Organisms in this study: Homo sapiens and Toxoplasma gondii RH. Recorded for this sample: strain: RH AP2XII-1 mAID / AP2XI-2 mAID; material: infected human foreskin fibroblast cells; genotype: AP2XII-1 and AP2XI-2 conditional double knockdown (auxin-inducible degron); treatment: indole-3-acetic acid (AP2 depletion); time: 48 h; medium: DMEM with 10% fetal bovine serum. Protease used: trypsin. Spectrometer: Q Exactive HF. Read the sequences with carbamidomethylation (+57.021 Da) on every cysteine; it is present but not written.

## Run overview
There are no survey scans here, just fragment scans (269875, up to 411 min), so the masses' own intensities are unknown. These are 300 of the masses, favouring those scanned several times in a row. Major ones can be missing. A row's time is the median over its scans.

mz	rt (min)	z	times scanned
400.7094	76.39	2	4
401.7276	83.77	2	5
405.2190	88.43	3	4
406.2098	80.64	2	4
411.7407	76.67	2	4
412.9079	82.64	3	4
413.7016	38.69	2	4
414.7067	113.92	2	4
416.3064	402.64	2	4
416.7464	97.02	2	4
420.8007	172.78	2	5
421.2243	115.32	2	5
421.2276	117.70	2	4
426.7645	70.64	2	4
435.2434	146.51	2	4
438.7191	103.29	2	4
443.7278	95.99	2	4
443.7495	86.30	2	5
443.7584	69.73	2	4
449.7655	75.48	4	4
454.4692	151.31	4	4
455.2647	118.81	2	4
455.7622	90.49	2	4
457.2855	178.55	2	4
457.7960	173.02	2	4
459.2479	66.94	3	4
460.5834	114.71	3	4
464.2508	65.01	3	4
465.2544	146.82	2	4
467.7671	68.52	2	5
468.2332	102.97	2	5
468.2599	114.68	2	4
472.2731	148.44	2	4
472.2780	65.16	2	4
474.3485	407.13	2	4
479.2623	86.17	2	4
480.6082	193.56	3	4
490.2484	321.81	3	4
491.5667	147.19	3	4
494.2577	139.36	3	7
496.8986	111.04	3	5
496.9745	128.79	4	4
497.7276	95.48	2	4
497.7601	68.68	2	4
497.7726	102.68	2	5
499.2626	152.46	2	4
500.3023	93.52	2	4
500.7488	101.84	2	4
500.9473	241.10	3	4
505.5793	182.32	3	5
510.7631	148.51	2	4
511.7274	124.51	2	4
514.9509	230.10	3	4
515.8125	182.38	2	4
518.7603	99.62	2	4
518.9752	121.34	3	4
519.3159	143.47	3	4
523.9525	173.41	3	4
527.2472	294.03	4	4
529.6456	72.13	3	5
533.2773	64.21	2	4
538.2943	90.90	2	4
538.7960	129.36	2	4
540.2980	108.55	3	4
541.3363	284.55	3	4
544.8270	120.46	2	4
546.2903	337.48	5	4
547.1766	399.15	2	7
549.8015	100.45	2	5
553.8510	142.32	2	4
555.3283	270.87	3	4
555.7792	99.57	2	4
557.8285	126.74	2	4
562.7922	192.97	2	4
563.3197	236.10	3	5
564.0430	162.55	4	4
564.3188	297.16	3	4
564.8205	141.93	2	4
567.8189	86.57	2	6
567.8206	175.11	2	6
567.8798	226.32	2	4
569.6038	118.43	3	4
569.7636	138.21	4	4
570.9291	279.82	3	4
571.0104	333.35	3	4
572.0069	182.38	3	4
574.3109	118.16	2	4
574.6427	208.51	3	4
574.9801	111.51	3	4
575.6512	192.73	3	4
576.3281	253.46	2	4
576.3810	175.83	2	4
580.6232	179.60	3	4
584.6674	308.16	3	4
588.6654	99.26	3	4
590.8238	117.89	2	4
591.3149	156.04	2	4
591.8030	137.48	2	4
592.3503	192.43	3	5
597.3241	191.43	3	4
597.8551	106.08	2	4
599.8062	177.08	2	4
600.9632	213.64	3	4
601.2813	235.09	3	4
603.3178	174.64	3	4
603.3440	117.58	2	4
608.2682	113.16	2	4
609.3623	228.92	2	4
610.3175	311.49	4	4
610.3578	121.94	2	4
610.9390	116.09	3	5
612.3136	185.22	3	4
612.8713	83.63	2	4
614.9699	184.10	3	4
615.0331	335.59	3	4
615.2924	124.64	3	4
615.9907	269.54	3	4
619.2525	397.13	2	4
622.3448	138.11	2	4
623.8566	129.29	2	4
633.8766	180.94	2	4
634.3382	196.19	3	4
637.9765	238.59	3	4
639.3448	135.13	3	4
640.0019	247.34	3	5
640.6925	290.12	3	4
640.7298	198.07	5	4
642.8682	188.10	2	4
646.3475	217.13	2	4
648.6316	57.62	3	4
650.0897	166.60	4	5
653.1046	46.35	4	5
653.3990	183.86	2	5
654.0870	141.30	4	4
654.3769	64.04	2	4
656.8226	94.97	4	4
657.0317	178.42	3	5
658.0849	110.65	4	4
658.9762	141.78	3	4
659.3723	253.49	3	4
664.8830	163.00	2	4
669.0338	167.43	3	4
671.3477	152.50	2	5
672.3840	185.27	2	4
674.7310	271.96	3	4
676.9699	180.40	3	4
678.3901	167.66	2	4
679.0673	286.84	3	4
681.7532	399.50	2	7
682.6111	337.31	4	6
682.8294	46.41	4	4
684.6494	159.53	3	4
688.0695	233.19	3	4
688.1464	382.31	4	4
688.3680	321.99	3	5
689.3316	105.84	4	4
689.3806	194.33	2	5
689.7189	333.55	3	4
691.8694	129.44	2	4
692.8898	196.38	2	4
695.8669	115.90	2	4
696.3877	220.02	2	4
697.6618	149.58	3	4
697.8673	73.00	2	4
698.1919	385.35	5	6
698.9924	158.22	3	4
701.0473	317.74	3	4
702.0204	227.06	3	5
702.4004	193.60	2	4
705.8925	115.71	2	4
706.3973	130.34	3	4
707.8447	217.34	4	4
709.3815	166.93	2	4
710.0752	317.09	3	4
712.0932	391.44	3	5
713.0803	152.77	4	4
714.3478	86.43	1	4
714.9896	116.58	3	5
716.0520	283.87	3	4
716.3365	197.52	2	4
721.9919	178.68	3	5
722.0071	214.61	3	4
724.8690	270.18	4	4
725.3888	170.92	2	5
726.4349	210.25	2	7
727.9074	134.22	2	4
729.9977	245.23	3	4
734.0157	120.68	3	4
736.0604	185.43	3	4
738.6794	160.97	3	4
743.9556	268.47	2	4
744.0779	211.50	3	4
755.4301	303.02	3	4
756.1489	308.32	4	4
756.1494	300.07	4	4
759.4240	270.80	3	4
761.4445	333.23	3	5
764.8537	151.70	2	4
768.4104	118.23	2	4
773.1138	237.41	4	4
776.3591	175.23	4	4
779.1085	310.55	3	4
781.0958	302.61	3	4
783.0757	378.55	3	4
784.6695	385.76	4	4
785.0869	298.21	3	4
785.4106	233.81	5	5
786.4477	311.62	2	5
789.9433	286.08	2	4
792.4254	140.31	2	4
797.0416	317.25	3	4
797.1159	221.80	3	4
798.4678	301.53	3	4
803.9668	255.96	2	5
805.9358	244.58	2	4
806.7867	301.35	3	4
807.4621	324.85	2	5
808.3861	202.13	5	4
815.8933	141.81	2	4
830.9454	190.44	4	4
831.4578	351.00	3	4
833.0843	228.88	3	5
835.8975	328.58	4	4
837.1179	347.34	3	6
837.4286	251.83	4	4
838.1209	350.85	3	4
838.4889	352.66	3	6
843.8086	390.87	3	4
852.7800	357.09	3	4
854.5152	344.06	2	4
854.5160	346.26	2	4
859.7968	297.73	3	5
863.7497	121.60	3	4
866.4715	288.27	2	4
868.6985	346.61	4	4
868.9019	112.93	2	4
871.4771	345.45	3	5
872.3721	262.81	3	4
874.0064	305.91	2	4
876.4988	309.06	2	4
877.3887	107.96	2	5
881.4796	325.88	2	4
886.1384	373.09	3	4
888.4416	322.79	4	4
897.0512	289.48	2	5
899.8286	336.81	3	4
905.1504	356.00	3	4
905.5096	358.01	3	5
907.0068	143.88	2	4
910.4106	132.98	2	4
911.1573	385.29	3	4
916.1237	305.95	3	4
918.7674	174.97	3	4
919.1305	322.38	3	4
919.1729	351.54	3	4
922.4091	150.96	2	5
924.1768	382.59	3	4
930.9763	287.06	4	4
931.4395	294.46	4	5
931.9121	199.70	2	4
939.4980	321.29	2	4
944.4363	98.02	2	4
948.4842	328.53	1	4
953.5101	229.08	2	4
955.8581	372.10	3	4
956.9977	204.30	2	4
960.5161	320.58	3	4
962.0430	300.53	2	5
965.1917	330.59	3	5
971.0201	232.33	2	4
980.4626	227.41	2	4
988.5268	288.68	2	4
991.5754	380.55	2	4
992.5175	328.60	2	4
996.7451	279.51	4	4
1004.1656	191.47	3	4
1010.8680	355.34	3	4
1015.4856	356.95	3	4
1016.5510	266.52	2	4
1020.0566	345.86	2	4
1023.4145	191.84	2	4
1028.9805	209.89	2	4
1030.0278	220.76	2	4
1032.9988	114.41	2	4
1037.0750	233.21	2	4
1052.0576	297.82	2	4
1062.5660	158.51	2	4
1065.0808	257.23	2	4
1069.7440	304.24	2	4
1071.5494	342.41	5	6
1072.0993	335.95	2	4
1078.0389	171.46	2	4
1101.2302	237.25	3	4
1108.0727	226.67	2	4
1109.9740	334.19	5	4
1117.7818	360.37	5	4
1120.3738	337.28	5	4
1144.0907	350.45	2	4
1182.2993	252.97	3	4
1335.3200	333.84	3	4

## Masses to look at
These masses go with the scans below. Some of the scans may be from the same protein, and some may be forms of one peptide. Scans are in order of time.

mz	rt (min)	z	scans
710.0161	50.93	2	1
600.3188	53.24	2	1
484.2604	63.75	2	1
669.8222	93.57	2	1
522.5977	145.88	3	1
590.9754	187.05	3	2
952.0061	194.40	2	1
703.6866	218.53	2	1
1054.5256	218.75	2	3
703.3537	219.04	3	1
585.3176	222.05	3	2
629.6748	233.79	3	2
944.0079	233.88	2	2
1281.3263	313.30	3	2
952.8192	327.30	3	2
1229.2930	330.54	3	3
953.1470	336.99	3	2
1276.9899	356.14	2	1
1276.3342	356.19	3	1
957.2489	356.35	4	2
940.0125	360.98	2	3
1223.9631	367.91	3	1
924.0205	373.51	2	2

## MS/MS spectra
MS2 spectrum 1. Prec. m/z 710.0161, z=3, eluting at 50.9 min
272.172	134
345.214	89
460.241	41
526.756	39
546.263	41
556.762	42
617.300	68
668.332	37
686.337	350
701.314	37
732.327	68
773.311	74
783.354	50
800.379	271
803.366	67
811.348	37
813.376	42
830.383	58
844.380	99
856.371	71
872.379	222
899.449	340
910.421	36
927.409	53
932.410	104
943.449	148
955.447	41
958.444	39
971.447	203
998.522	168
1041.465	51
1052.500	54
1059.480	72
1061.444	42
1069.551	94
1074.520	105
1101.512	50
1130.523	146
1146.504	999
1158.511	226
Best hit: GKPTAGSCAAGTAVVNPEDPTK
Estimated probability: 90%
Protein: Uncharacterized protein (BN1205_049910, B9Q0N4, Toxoplasma gondii)
Peak identities: 345.214 = y3, 460.241 = y4, 686.337 = y6, 800.379 = y7, 899.449 = y8, 998.522 = y9, 1069.551 = y10, 830.383 = b9, 958.444 = b11, 1130.523 = b13, 668.332 = y6-18, 783.354 = y7-17, 556.762 = b13-18^2

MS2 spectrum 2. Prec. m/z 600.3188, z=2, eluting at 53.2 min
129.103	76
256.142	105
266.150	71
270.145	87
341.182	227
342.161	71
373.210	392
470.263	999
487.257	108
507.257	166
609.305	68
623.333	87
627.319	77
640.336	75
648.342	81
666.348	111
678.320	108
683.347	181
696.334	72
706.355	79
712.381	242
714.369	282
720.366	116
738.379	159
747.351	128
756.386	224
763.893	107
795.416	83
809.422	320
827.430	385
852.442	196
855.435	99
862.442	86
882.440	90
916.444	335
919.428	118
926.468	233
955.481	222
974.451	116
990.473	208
Best hit: LSTGQPTAAPSVA
Estimated probability: 90%
Protein: Polymorphic pseudokinase ROP5 (ROP5, F2YGR7, Toxoplasma gondii)
Peak identities: 373.210 = y4, 487.257 = b5, 756.386 = b8, 827.430 = b9, 341.182 = b4-18, 738.379 = b8-18, 809.422 = b9-18, 270.145 = internal PTA

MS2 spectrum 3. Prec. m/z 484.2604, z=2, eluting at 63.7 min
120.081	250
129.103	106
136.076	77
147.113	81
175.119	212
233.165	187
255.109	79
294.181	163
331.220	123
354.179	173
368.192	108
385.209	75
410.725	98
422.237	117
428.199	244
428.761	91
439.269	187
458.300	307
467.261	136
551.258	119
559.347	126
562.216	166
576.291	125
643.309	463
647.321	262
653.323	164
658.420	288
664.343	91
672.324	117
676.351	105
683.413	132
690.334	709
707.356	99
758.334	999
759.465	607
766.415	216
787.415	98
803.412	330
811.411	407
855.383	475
Best hit: FLNFDRR
Estimated probability: 98%
Protein: Polymorphic pseudokinase ROP5 (ROP5, F2YGR7, Toxoplasma gondii)
Peak identities: 175.119 = y1, 331.220 = y2, 707.356 = y5, 354.179 = y5^2, 410.725 = y6^2, 576.291 = y4-17, 690.334 = y5-17, 803.412 = y6-17, 233.165 = a2, 120.081 = immonium F

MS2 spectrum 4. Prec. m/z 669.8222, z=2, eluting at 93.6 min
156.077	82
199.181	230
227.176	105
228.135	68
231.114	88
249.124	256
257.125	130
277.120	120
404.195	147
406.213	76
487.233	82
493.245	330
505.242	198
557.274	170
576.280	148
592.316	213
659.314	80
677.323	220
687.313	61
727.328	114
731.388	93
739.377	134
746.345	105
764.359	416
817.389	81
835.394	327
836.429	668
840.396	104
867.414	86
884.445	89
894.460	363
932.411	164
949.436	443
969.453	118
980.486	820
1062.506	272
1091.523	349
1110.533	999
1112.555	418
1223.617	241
Best hit: EFLNASTATFTH
Estimated probability: 99%
Protein: Polymorphic pseudokinase ROP5 (ROP5, F2YGR7, Toxoplasma gondii)
Peak identities: 156.077 = y1, 257.125 = y2, 404.195 = y3, 505.242 = y4, 576.280 = y5, 677.323 = y6, 764.359 = y7, 835.394 = y8, 949.436 = y9, 277.120 = b2, 487.233 = y4-18, 659.314 = y6-18, 817.389 = y8-18, 932.411 = y9-17, 557.274 = b5-18, 746.345 = b7-17, 249.124 = a2

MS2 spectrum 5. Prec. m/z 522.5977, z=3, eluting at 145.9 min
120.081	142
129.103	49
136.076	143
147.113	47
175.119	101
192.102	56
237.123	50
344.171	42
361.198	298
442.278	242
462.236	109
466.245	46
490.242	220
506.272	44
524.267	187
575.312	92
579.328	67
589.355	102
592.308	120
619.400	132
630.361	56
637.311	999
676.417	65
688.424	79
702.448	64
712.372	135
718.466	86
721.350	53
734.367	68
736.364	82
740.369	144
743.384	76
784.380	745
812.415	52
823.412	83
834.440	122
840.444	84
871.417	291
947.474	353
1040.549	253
Best hit: YTNFSLQHIWEK
Estimated probability: 99%
Protein: Uncharacterized protein (BN1205_049910, B9Q0N4, Toxoplasma gondii)
Peak identities: 147.113 = y1, 462.236 = y3, 575.312 = y4, 712.372 = y5, 840.444 = y6, 1040.549 = y8, 129.103 = y1-18, 823.412 = y6-17, 637.311 = b10-17^2, 237.123 = a2, 120.081 = immonium F, 136.076 = immonium Y

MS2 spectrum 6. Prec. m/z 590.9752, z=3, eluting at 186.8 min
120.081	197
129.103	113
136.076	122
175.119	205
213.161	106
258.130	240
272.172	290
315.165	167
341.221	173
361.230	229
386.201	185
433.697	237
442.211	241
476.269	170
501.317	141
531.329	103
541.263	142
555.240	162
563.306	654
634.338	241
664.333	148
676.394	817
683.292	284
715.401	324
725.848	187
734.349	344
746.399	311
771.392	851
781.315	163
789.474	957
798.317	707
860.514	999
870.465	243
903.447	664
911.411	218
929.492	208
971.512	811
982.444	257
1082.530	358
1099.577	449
Best hit: N(+0.98)GGLGHM(+15.99)NIALLSDLTK
Estimated probability: 45%
Not ruled out: NGGLGHM(+15.99)N(+0.98)IALLSDLTK, probability 40%
The peaks do not settle the modification site.
Protein: Thioredoxin-dependent peroxide reductase, mitochondrial (PRDX3, P30048, Homo sapiens)
Peak identities for the leading candidate: 476.269 = y4, 563.306 = y5, 676.394 = y6, 789.474 = y7, 860.514 = y8, 798.317 = b8, 911.411 = b9, 982.444 = b10, 129.103 = y1-18

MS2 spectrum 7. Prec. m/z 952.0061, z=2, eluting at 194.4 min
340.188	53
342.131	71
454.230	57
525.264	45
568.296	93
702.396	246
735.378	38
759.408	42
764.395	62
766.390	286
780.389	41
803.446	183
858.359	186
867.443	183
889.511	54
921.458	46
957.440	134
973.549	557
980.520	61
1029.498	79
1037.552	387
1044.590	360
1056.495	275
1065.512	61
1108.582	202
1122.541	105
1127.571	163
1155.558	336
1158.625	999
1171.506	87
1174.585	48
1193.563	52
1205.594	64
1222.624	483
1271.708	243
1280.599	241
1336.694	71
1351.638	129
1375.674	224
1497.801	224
Best hit: LLDPEINAGLTPTVFM(+15.99)R
Estimated probability: 90%
Protein: Uncharacterized protein (BN1205_049910, B9Q0N4, Toxoplasma gondii)
Peak identities: 766.390 = y6, 867.443 = y7, 980.520 = y8, 1037.552 = y9, 1108.582 = y10, 1222.624 = y11, 568.296 = b5, 702.396 = y6-64, 803.446 = y7-64, 973.549 = y9-64, 1044.590 = y10-64, 1158.625 = y11-64, 1205.594 = y11-17, 1271.708 = y12-64, 1497.801 = y14-64, 340.188 = internal PEI, 342.131 = internal DPE, 454.230 = internal PEIN, 525.264 = internal PEINA
Likely interfering peptide: RVEEDNDVVVWAEGNEMIVM(+15.99)GATAAK, 3+, precursor 950.46. Ions: 764.395 = y8, 858.359 = b7, 1056.495 = b9, 1155.558 = b10

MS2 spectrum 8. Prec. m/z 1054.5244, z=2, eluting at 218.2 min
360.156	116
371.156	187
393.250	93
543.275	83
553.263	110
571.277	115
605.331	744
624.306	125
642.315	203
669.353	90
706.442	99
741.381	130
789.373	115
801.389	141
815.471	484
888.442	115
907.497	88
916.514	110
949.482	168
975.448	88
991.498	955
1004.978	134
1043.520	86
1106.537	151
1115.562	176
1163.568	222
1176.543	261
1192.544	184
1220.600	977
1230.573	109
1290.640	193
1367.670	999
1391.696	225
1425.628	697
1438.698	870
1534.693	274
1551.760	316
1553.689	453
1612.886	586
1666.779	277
Best hit: VPGTDSLAFGSCTPLPDFVK
Estimated probability: 99%
Protein: Polymorphic pseudokinase ROP5 (ROP5, F2YGR7, Toxoplasma gondii)
Peak identities: 393.250 = y3, 605.331 = y5, 815.471 = y7, 916.514 = y8, 1163.568 = y10, 1220.600 = y11, 1367.670 = y12, 1438.698 = y13, 1551.760 = y14, 1004.978 = y19^2, 741.381 = b8, 888.442 = b9, 1192.544 = b12, 360.156 = internal PDF, 371.156 = internal PGTD, 571.277 = internal PGTDSL

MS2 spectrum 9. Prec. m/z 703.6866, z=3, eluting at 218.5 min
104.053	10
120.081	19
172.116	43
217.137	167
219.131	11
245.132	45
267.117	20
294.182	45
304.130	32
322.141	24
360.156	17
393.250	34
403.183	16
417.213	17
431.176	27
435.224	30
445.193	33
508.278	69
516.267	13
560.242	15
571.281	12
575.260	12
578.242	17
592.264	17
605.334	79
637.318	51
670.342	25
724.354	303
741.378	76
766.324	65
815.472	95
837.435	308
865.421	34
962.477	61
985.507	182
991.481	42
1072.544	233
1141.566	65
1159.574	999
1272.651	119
Best hit: VPGTDSLAFGSCTPLPDFVK as its M+1 isotope
Estimated probability: 90%
Protein: Polymorphic pseudokinase ROP5 (ROP5, F2YGR7, Toxoplasma gondii)
Peak identities: 393.250 = y3, 508.278 = y4, 605.334 = y5, 815.472 = y7, 670.342 = b7, 741.378 = b8, 120.081 = immonium F

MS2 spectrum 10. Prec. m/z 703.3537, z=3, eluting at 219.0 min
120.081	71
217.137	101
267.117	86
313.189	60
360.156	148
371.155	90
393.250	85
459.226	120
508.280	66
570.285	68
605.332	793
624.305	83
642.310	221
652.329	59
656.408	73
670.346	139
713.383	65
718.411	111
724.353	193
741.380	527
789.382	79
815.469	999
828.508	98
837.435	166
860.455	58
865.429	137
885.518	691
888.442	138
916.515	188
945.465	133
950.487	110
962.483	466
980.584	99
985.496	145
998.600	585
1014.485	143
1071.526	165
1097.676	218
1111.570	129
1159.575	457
Same neutral mass as scan 8, at another charge. The peaks in common include that scan's b8, b9, y3, y5, y7 and y8.
Best hit: VPGTDSLAFGSCTPLPDFVK
Estimated probability: 98%
Protein: Polymorphic pseudokinase ROP5 (ROP5, F2YGR7, Toxoplasma gondii)
Peak identities: 393.250 = y3, 508.280 = y4, 605.332 = y5, 718.411 = y6, 815.469 = y7, 916.515 = y8, 670.346 = b7, 741.380 = b8, 888.442 = b9, 945.465 = b10, 652.329 = b7-18, 1014.485 = b11-18, 713.383 = a8, 860.455 = a9, 360.156 = internal PDF, 371.155 = internal PGTD, 459.226 = internal PDFV, 120.081 = immonium F

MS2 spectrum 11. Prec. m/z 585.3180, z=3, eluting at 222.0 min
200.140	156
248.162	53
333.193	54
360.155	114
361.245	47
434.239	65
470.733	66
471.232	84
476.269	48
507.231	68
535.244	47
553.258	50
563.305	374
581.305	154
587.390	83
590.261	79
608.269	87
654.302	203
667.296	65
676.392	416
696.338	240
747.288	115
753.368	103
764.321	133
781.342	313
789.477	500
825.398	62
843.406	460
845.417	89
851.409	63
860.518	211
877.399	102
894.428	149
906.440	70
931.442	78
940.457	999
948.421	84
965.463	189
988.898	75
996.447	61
Best hit: NGGLGHMNIALLSDLTK
Estimated probability: 99%
Protein: Thioredoxin-dependent peroxide reductase, mitochondrial (PRDX3, P30048, Homo sapiens)
Peak identities: 248.162 = y2, 361.245 = y3, 476.269 = y4, 563.305 = y5, 676.392 = y6, 789.477 = y7, 860.518 = y8, 667.296 = b7, 781.342 = b8, 894.428 = b9, 965.463 = b10, 764.321 = b8-17, 877.399 = b9-17
Likely interfering peptide: NLPFDFTWK, 2+, precursor 584.30. Ions: 333.193 = y2, 434.239 = y3, 581.305 = y4, 696.338 = y5, 843.406 = y6, 940.457 = y7

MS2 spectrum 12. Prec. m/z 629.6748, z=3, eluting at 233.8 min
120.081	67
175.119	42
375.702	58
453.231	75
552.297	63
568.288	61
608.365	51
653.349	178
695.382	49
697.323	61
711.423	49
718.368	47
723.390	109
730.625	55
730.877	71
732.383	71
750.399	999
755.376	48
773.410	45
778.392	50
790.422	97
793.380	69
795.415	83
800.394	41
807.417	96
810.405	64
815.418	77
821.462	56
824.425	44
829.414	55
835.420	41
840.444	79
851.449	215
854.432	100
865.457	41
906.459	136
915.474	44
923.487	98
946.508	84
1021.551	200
Against scan 7, this peptide measures about 16.00 Da lighter. Shifted by that mass: scan 7's y6 to 750.399, y7 to 851.449, y9 to 1021.551.
Best hit: LLDPEINAGLTPTVFMR
Estimated probability: 99%
Protein: Uncharacterized protein (BN1205_049910, B9Q0N4, Toxoplasma gondii)
Peak identities: 175.119 = y1, 453.231 = y3, 552.297 = y4, 653.349 = y5, 750.399 = y6, 375.702 = y6^2, 851.449 = y7, 1021.551 = y9, 773.410 = y14^2, 923.487 = b9, 732.383 = y6-18, 778.392 = b7-17, 906.459 = b9-17, 120.081 = immonium F

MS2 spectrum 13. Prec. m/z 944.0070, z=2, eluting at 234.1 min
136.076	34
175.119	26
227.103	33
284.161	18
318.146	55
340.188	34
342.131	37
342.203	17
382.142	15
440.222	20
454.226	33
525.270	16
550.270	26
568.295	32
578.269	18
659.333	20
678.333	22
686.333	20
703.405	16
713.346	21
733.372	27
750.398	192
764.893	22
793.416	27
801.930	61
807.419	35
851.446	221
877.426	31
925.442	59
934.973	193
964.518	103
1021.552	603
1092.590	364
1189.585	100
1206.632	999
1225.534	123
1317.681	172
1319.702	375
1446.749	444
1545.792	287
Same neutral mass as scan 12, in a different charge state and at about the same time. Shared peaks include scan 12's y1, y6, y7 and y9.
Best hit: LLDPEINAGLTPTVFMR
Estimated probability: 99%
Protein: Uncharacterized protein (BN1205_049910, B9Q0N4, Toxoplasma gondii)
Peak identities: 175.119 = y1, 750.398 = y6, 851.446 = y7, 964.518 = y8, 1021.552 = y9, 1092.590 = y10, 1206.632 = y11, 1319.702 = y12, 1545.792 = y14, 342.203 = b3, 568.295 = b5, 733.372 = y6-17, 764.893 = y14-17^2, 227.103 = internal PE, 340.188 = internal PEI, 342.131 = internal DPE, 525.270 = internal PEINA

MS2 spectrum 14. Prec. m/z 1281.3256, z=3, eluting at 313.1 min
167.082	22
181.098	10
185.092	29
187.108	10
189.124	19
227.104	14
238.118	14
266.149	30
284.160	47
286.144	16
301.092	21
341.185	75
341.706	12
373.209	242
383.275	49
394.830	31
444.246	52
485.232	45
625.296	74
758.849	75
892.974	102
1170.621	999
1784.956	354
Best hit: RLLPLEAM(+15.99)ETPEFLQLQNEISSSLSTGQPTAAPSVA
Estimated probability: 60%
Protein: Polymorphic pseudokinase ROP5 (ROP5, F2YGR7, Toxoplasma gondii), if the peptide is right
Peak identities: 189.124 = y2, 373.209 = y4, 444.246 = y5, 383.275 = b3, 1170.621 = b10, 892.974 = b15^2, 167.082 = internal PS-18, 185.092 = internal PS, 187.108 = internal SV, 227.104 = internal PE, 266.149 = internal PSV-18, 284.160 = internal PSV, 341.185 = internal PTAA

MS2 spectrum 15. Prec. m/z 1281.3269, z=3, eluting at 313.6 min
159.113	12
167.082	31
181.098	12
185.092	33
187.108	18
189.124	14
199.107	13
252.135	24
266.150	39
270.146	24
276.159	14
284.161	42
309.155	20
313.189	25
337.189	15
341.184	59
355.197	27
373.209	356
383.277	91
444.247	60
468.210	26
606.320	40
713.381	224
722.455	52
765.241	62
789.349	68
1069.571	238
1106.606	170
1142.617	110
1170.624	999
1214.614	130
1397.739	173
Best hit: RLLPLEAM(+15.99)ETPEFLQLQNEISSSLSTGQPTAAPSVA
Estimated probability: 90%
Protein: Polymorphic pseudokinase ROP5 (ROP5, F2YGR7, Toxoplasma gondii)
Peak identities: 189.124 = y2, 276.159 = y3, 373.209 = y4, 444.247 = y5, 713.381 = y8, 383.277 = b3, 722.455 = b6, 1069.571 = b9, 1170.624 = b10, 355.197 = y4-18, 159.113 = internal SV-28, 167.082 = internal PS-18, 181.098 = internal TP-18, 185.092 = internal PS, 187.108 = internal SV, 199.107 = internal TP, 252.135 = internal PTA-18, 266.150 = internal PSV-18, 270.146 = internal PTA, 284.161 = internal PSV, 341.184 = internal PTAA

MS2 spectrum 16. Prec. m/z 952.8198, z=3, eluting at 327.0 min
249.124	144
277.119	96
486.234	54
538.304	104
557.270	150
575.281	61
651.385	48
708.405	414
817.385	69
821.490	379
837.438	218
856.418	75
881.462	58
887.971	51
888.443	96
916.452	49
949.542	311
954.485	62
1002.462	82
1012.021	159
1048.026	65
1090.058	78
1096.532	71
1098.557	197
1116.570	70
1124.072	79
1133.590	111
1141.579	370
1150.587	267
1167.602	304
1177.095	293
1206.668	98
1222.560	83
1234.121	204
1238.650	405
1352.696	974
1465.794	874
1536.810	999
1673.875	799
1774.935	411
Relative to scan 4, this peptide measures about 1517.81 Da heavier. The peaks in common include that scan's b2. Moved by the same mass: scan 4's y1 to 1673.875 (y14 here), y2 to 1774.935 (y15 here).
Best hit: EFLNASTATFTHALNAW(+31.99)QLGLSIYR
Estimated probability: 90%
Protein: Polymorphic pseudokinase ROP5 (ROP5, F2YGR7, Toxoplasma gondii)
Peak identities: 538.304 = y4, 651.385 = y5, 708.405 = y6, 821.490 = y7, 949.542 = y8, 1167.602 = y9, 1238.650 = y10, 1352.696 = y11, 1465.794 = y12, 1536.810 = y13, 1673.875 = y14, 837.438 = y14^2, 1774.935 = y15, 887.971 = y15^2, 1012.021 = y17^2, 1141.579 = y20^2, 1177.095 = y21^2, 1234.121 = y22^2, 277.119 = b2, 575.281 = b5, 1150.587 = y9-17, 486.234 = b4-18, 557.270 = b5-18, 817.385 = b8-17, 249.124 = a2

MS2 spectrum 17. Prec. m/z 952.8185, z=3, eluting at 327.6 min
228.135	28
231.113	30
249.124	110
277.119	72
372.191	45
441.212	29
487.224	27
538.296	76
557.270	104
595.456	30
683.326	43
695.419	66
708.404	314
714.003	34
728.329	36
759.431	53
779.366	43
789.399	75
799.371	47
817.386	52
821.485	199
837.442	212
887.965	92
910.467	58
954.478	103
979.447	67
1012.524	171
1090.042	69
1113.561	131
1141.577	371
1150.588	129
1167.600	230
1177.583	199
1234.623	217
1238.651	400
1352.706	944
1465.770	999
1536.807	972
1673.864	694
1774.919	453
Same precursor as scan 16. Recurring here: scan 16's y11, y12, y13, y14, y14^2, y15, y15^2 and y20^2.
Best hit: EFLNASTATFTHALNAW(+31.99)QLGLSIYR
Estimated probability: 90%
Protein: Polymorphic pseudokinase ROP5 (ROP5, F2YGR7, Toxoplasma gondii)
Peak identities: 538.296 = y4, 708.404 = y6, 821.485 = y7, 1167.600 = y9, 1238.651 = y10, 1352.706 = y11, 1465.770 = y12, 1536.807 = y13, 1673.864 = y14, 837.442 = y14^2, 1774.919 = y15, 887.965 = y15^2, 1141.577 = y20^2, 277.119 = b2, 1150.588 = y9-17, 372.191 = b3-18, 487.224 = b4-17, 557.270 = b5-18, 817.386 = b8-17, 249.124 = a2, 228.135 = internal LN

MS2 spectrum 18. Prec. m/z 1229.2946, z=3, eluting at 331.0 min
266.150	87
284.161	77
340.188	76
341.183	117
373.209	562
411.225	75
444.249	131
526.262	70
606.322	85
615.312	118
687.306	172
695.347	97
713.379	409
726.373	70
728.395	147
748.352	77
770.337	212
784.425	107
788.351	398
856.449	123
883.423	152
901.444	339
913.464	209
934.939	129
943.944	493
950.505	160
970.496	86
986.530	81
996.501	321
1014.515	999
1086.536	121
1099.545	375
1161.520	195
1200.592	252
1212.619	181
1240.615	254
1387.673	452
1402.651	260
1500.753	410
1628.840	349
Against scan 15, the neutral mass is about 156.10 Da lighter. Shared peaks include that scan's y4, y5 and y8. Shifted by that mass: scan 15's b9 to 913.464 (b8 here), b10 to 1014.515 (b9 here).
Best hit: LLPLEAM(+15.99)ETPEFLQLQNEISSSLSTGQPTAAPSVA
Estimated probability: 90%
Protein: Polymorphic pseudokinase ROP5 (ROP5, F2YGR7, Toxoplasma gondii)
Peak identities: 373.209 = y4, 444.249 = y5, 713.379 = y8, 1086.536 = y12, 784.425 = b7, 913.464 = b8, 1014.515 = b9, 1240.615 = b11, 1387.673 = b12, 1500.753 = b13, 1628.840 = b14, 996.501 = b9-18, 1212.619 = a11, 266.150 = internal PSV-18, 284.161 = internal PSV, 340.188 = internal PLE, 341.183 = internal PTAA, 411.225 = internal PLEA, 615.312 = internal PEFLQ, 728.395 = internal PEFLQL

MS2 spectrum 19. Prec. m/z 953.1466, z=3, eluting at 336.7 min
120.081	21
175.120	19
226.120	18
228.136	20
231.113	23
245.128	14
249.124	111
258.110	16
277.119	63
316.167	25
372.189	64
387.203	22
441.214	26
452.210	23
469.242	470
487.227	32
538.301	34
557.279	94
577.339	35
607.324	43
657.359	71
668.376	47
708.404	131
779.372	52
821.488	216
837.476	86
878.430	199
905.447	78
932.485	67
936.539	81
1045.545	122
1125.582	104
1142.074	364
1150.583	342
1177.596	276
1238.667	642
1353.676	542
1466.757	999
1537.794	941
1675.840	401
Best hit: EFLNASTATFTHALDAW(+31.99)QLGLSIYR
Estimated probability: 40%
Protein: Polymorphic pseudokinase ROP5 (ROP5, F2YGR7, Toxoplasma gondii) (or a close relative), if the peptide is right
Peak identities: 175.120 = y1, 538.301 = y4, 708.404 = y6, 821.488 = y7, 1238.667 = y10, 1353.676 = y11, 1466.757 = y12, 1537.794 = y13, 1142.074 = y20^2, 1177.596 = y21^2, 277.119 = b2, 1150.583 = y9-17, 372.189 = b3-18, 487.227 = b4-17, 557.279 = b5-18, 249.124 = a2, 228.136 = internal LN, 120.081 = immonium F

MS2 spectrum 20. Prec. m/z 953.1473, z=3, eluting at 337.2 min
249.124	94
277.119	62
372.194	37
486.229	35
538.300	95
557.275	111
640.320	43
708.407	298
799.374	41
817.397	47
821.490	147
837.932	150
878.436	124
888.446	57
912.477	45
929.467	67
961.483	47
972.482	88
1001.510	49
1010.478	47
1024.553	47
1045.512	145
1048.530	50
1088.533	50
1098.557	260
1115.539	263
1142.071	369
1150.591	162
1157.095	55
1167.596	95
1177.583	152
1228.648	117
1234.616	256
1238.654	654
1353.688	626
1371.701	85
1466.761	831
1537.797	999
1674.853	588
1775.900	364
Relative to scan 4, this peptide measures about 1518.79 Da heavier. The peaks in common include scan 4's b2. Moved by the same mass: that scan's y1 to 1674.853 (y14 here), y2 to 1775.900 (y15 here).
Best hit: EFLNASTATFTHALDAW(+31.99)QLGLSIYR
Estimated probability: 85%
Protein: Polymorphic pseudokinase ROP5 (ROP5, F2YGR7, Toxoplasma gondii) (or a close relative)
Peak identities: 538.300 = y4, 708.407 = y6, 821.490 = y7, 1167.596 = y9, 1238.654 = y10, 1353.688 = y11, 1466.761 = y12, 1537.797 = y13, 1674.853 = y14, 837.932 = y14^2, 1775.900 = y15, 888.446 = y15^2, 1098.557 = y19^2, 1142.071 = y20^2, 1177.583 = y21^2, 1234.616 = y22^2, 277.119 = b2, 1150.591 = y9-17, 372.194 = b3-18, 486.229 = b4-18, 557.275 = b5-18, 249.124 = a2

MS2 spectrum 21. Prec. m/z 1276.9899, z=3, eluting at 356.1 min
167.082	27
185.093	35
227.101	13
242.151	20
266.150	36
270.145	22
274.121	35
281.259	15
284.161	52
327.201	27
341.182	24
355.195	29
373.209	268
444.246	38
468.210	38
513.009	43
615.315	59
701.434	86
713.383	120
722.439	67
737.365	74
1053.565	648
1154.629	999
Best hit: RLLPLEAMETPEFLQLQN(+0.98)EISSSLSTGQPTAAPSVA as its M+2 isotope
Estimated probability: 30%
Not ruled out: RLLPLEAMETPEFLQLQNEISSSLSTGQPTAAPSVA as its M+3 isotope, probability 10%; RLLPLEAMETPEFLQLQNEISSSLSTGQ(+0.98)PTAAPSVA as its M+2 isotope, probability 5%; RLLPLEAMETPEFLQ(+0.98)LQNEISSSLSTGQPTAAPSVA as its M+2 isotope, probability 5%
A deamidated peptide is hard to tell from a heavier isotope of the unmodified one.
Protein: Polymorphic pseudokinase ROP5 (ROP5, F2YGR7, Toxoplasma gondii), if the peptide is right
Peak identities for the leading candidate: 373.209 = y4, 444.246 = y5, 713.383 = y8, 1154.629 = b10, 355.195 = y4-18, 167.082 = internal PS-18, 185.093 = internal PS, 227.101 = internal PE, 242.151 = internal LQ, 266.150 = internal PSV-18, 270.145 = internal PTA, 284.161 = internal PSV, 341.182 = internal PTAA, 615.315 = internal PEFLQ

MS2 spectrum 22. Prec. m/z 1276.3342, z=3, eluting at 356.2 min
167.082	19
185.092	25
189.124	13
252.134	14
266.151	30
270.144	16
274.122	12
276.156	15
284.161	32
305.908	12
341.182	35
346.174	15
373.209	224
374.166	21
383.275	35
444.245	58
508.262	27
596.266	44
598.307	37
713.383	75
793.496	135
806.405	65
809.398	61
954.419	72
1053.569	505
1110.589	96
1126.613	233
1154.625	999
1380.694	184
Best hit: RLLPLEAMETPEFLQLQNEISSSLSTGQPTAAPSVA as its M+1 isotope
Estimated probability: 80%
Protein: Polymorphic pseudokinase ROP5 (ROP5, F2YGR7, Toxoplasma gondii), if the peptide is right
Peak identities: 189.124 = y2, 276.156 = y3, 373.209 = y4, 444.245 = y5, 713.383 = y8, 383.275 = b3, 793.496 = b7, 1053.569 = b9, 1154.625 = b10, 167.082 = internal PS-18, 185.092 = internal PS, 252.134 = internal PTA-18, 266.151 = internal PSV-18, 270.144 = internal PTA, 284.161 = internal PSV, 341.182 = internal PTAA, 374.166 = internal STGQ

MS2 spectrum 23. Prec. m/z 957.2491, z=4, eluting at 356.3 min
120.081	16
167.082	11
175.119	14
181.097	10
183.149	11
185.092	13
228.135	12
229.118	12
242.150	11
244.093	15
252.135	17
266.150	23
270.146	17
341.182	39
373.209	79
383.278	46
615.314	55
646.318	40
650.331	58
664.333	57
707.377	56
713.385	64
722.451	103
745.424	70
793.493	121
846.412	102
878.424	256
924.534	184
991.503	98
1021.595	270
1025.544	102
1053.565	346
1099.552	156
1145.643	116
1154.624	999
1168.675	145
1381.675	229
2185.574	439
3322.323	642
Against scan 15, this peptide measures about 15.99 Da lighter. The peaks in common include scan 15's b3, b6, y4 and y8. Moved by the same mass: scan 15's b9 to 1053.565, b10 to 1154.624.
Best hit: RLLPLEAMETPEFLQLQNEISSSLSTGQPTAAPSVA
Estimated probability: 60%
Protein: Polymorphic pseudokinase ROP5 (ROP5, F2YGR7, Toxoplasma gondii), if the peptide is right
Peak identities: 373.209 = y4, 713.385 = y8, 383.278 = b3, 722.451 = b6, 793.493 = b7, 924.534 = b8, 1053.565 = b9, 1154.624 = b10, 252.135 = internal PTA-18, 270.146 = internal PTA, 341.182 = internal PTAA, 615.314 = internal PEFLQ, 120.081 = immonium F

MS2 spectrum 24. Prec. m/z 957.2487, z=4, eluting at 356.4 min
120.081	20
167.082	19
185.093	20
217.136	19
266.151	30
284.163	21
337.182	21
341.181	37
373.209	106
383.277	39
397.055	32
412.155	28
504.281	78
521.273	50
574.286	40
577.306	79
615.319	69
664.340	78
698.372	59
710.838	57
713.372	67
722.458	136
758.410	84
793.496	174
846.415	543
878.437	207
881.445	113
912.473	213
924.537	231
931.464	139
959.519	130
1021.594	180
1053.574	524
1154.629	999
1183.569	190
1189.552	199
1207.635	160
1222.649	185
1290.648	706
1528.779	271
Relative to scan 15, the neutral mass is about 15.99 Da lighter. The peaks in common include scan 15's b3, b6 and y4. Moved by the same mass: scan 15's b9 to 1053.574, b10 to 1154.629.
Best hit: RLLPLEAMETPEFLQLQNEISSSLSTGQPTAAPSVA
Estimated probability: 60%
Protein: Polymorphic pseudokinase ROP5 (ROP5, F2YGR7, Toxoplasma gondii), if the peptide is right
Peak identities: 373.209 = y4, 383.277 = b3, 722.458 = b6, 793.496 = b7, 924.537 = b8, 1053.574 = b9, 1154.629 = b10, 881.445 = y10-17, 266.151 = internal PSV-18, 284.163 = internal PSV, 341.181 = internal PTAA, 615.319 = internal PEFLQ, 120.081 = immonium F

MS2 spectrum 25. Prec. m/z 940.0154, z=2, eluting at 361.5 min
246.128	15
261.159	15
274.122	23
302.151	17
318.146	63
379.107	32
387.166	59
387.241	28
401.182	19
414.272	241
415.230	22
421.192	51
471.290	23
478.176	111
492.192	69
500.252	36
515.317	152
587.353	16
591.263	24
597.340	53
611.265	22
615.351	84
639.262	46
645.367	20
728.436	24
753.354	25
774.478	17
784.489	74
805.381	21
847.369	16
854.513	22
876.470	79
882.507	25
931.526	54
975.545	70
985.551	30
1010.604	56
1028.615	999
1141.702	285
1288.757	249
Best hit: VW(+31.99)CLFLPFGLVTPGIK
Estimated probability: 90%
Protein: Polymorphic pseudokinase ROP5 (ROP5, F2YGR7, Toxoplasma gondii)
Peak identities: 414.272 = y4, 515.317 = y5, 784.489 = y8, 1028.615 = y10, 1141.702 = y11, 1288.757 = y12, 318.146 = b2, 478.176 = b3, 591.263 = b4, 1010.604 = y10-18, 246.128 = internal CL-28, 261.159 = internal LF, 274.122 = internal CL, 302.151 = internal PFG, 379.107 = internal W(+31.99)C, 421.192 = internal CLF, 492.192 = internal W(+31.99)CL, 615.351 = internal PFGLVT, 639.262 = internal W(+31.99)CLF

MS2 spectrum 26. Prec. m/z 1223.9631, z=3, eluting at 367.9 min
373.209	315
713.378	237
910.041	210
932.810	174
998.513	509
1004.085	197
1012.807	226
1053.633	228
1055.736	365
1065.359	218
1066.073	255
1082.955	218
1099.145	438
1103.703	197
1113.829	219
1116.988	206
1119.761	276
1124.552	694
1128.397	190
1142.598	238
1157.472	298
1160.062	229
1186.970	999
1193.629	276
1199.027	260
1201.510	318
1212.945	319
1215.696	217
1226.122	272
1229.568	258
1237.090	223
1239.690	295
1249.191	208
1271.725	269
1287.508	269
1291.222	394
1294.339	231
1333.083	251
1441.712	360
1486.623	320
Against scan 18, the neutral mass is about 15.99 Da lighter. Shared peaks include scan 18's y4 and y8. Shifted by that mass: scan 18's b9 to 998.513.
Best hit: LLPLEAMETPEFLQLQNEISSSLSTGQPTAAPSVA
Estimated probability: 60%
Protein: Polymorphic pseudokinase ROP5 (ROP5, F2YGR7, Toxoplasma gondii), if the peptide is right
Peak identities: 373.209 = y4, 713.378 = y8, 998.513 = b9

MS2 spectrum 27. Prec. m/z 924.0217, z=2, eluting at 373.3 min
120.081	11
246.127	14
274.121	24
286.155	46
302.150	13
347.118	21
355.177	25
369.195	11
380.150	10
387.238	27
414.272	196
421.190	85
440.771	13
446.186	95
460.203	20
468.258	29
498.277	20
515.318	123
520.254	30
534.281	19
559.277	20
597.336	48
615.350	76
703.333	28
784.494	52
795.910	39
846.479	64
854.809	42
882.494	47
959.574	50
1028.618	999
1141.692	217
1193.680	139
Relative to scan 25, this peptide measures about 31.99 Da lighter. The peaks in common include scan 25's y4, y5, y8, y10 and y11. Shifted by that mass: scan 25's b2 to 286.155, b3 to 446.186, b4 to 559.277.
Best hit: VWCLFLPFGLVTPGIK
Estimated probability: 99%
Protein: Polymorphic pseudokinase ROP5 (ROP5, F2YGR7, Toxoplasma gondii)
Peak identities: 414.272 = y4, 515.318 = y5, 784.494 = y8, 1028.618 = y10, 1141.692 = y11, 286.155 = b2, 446.186 = b3, 559.277 = b4, 246.127 = internal CL-28, 274.121 = internal CL, 302.150 = internal PFG, 347.118 = internal WC, 421.190 = internal CLF, 460.203 = internal WCL, 615.350 = internal PFGLVT, 120.081 = immonium F

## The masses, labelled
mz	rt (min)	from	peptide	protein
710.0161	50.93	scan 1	GKPTAGSCAAGTAVVNPEDPTK	Uncharacterized protein (B9Q0N4)
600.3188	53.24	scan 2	LSTGQPTAAPSVA	ROP5
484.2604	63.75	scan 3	FLNFDRR	ROP5
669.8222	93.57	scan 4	EFLNASTATFTH	ROP5
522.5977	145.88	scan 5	YTNFSLQHIWEK	Uncharacterized protein (B9Q0N4)
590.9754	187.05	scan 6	N(+0.98)GGLGHM(+15.99)NIALLSDLTK (site uncertain)	PRDX3
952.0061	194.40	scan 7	LLDPEINAGLTPTVFM(+15.99)R	Uncharacterized protein (B9Q0N4)
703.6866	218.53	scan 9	VPGTDSLAFGSCTPLPDFVK as its M+1 isotope	ROP5
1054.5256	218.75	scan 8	VPGTDSLAFGSCTPLPDFVK	ROP5
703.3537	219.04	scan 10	VPGTDSLAFGSCTPLPDFVK	ROP5
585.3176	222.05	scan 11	NGGLGHMNIALLSDLTK	PRDX3
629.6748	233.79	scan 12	LLDPEINAGLTPTVFMR	Uncharacterized protein (B9Q0N4)
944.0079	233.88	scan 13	LLDPEINAGLTPTVFMR	Uncharacterized protein (B9Q0N4)
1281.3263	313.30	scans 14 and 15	RLLPLEAM(+15.99)ETPEFLQLQNEISSSLSTGQPTAAPSVA	ROP5
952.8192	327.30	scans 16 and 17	EFLNASTATFTHALNAW(+31.99)QLGLSIYR	ROP5
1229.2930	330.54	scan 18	LLPLEAM(+15.99)ETPEFLQLQNEISSSLSTGQPTAAPSVA	ROP5
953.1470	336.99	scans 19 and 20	EFLNASTATFTHALDAW(+31.99)QLGLSIYR	ROP5 (or a close relative)
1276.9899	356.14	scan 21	RLLPLEAMETPEFLQLQN(+0.98)EISSSLSTGQPTAAPSVA as its M+2 isotope (only a guess)	ROP5, if the peptide is right
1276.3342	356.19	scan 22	RLLPLEAMETPEFLQLQNEISSSLSTGQPTAAPSVA as its M+1 isotope (uncertain)	ROP5, if the peptide is right
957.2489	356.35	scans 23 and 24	RLLPLEAMETPEFLQLQNEISSSLSTGQPTAAPSVA (uncertain)	ROP5, if the peptide is right
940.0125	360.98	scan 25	VW(+31.99)CLFLPFGLVTPGIK	ROP5
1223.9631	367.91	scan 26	LLPLEAMETPEFLQLQNEISSSLSTGQPTAAPSVA (uncertain)	ROP5, if the peptide is right
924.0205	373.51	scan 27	VWCLFLPFGLVTPGIK	ROP5

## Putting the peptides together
- Scans 1, 5, 7, 12 and 13: 3 peptides of Uncharacterized protein (BN1205_049910, B9Q0N4, Toxoplasma gondii). These scans cover residues 32-53, 60-71 and 95-111 of its 133 residues.
- Scans 2, 3, 4, 8, 9, 10, 15, 16, 17, 18, 20, 25 and 27: 9 peptides of Polymorphic pseudokinase ROP5 (ROP5, F2YGR7, Toxoplasma gondii). These scans cover residues 431-471, 481-500, 506-512 and 514-549 of its 549 residues. 1 of the peptides could also come from a close relative. Scans 14, 19, 21, 22, 23, 24 and 26 may belong here too.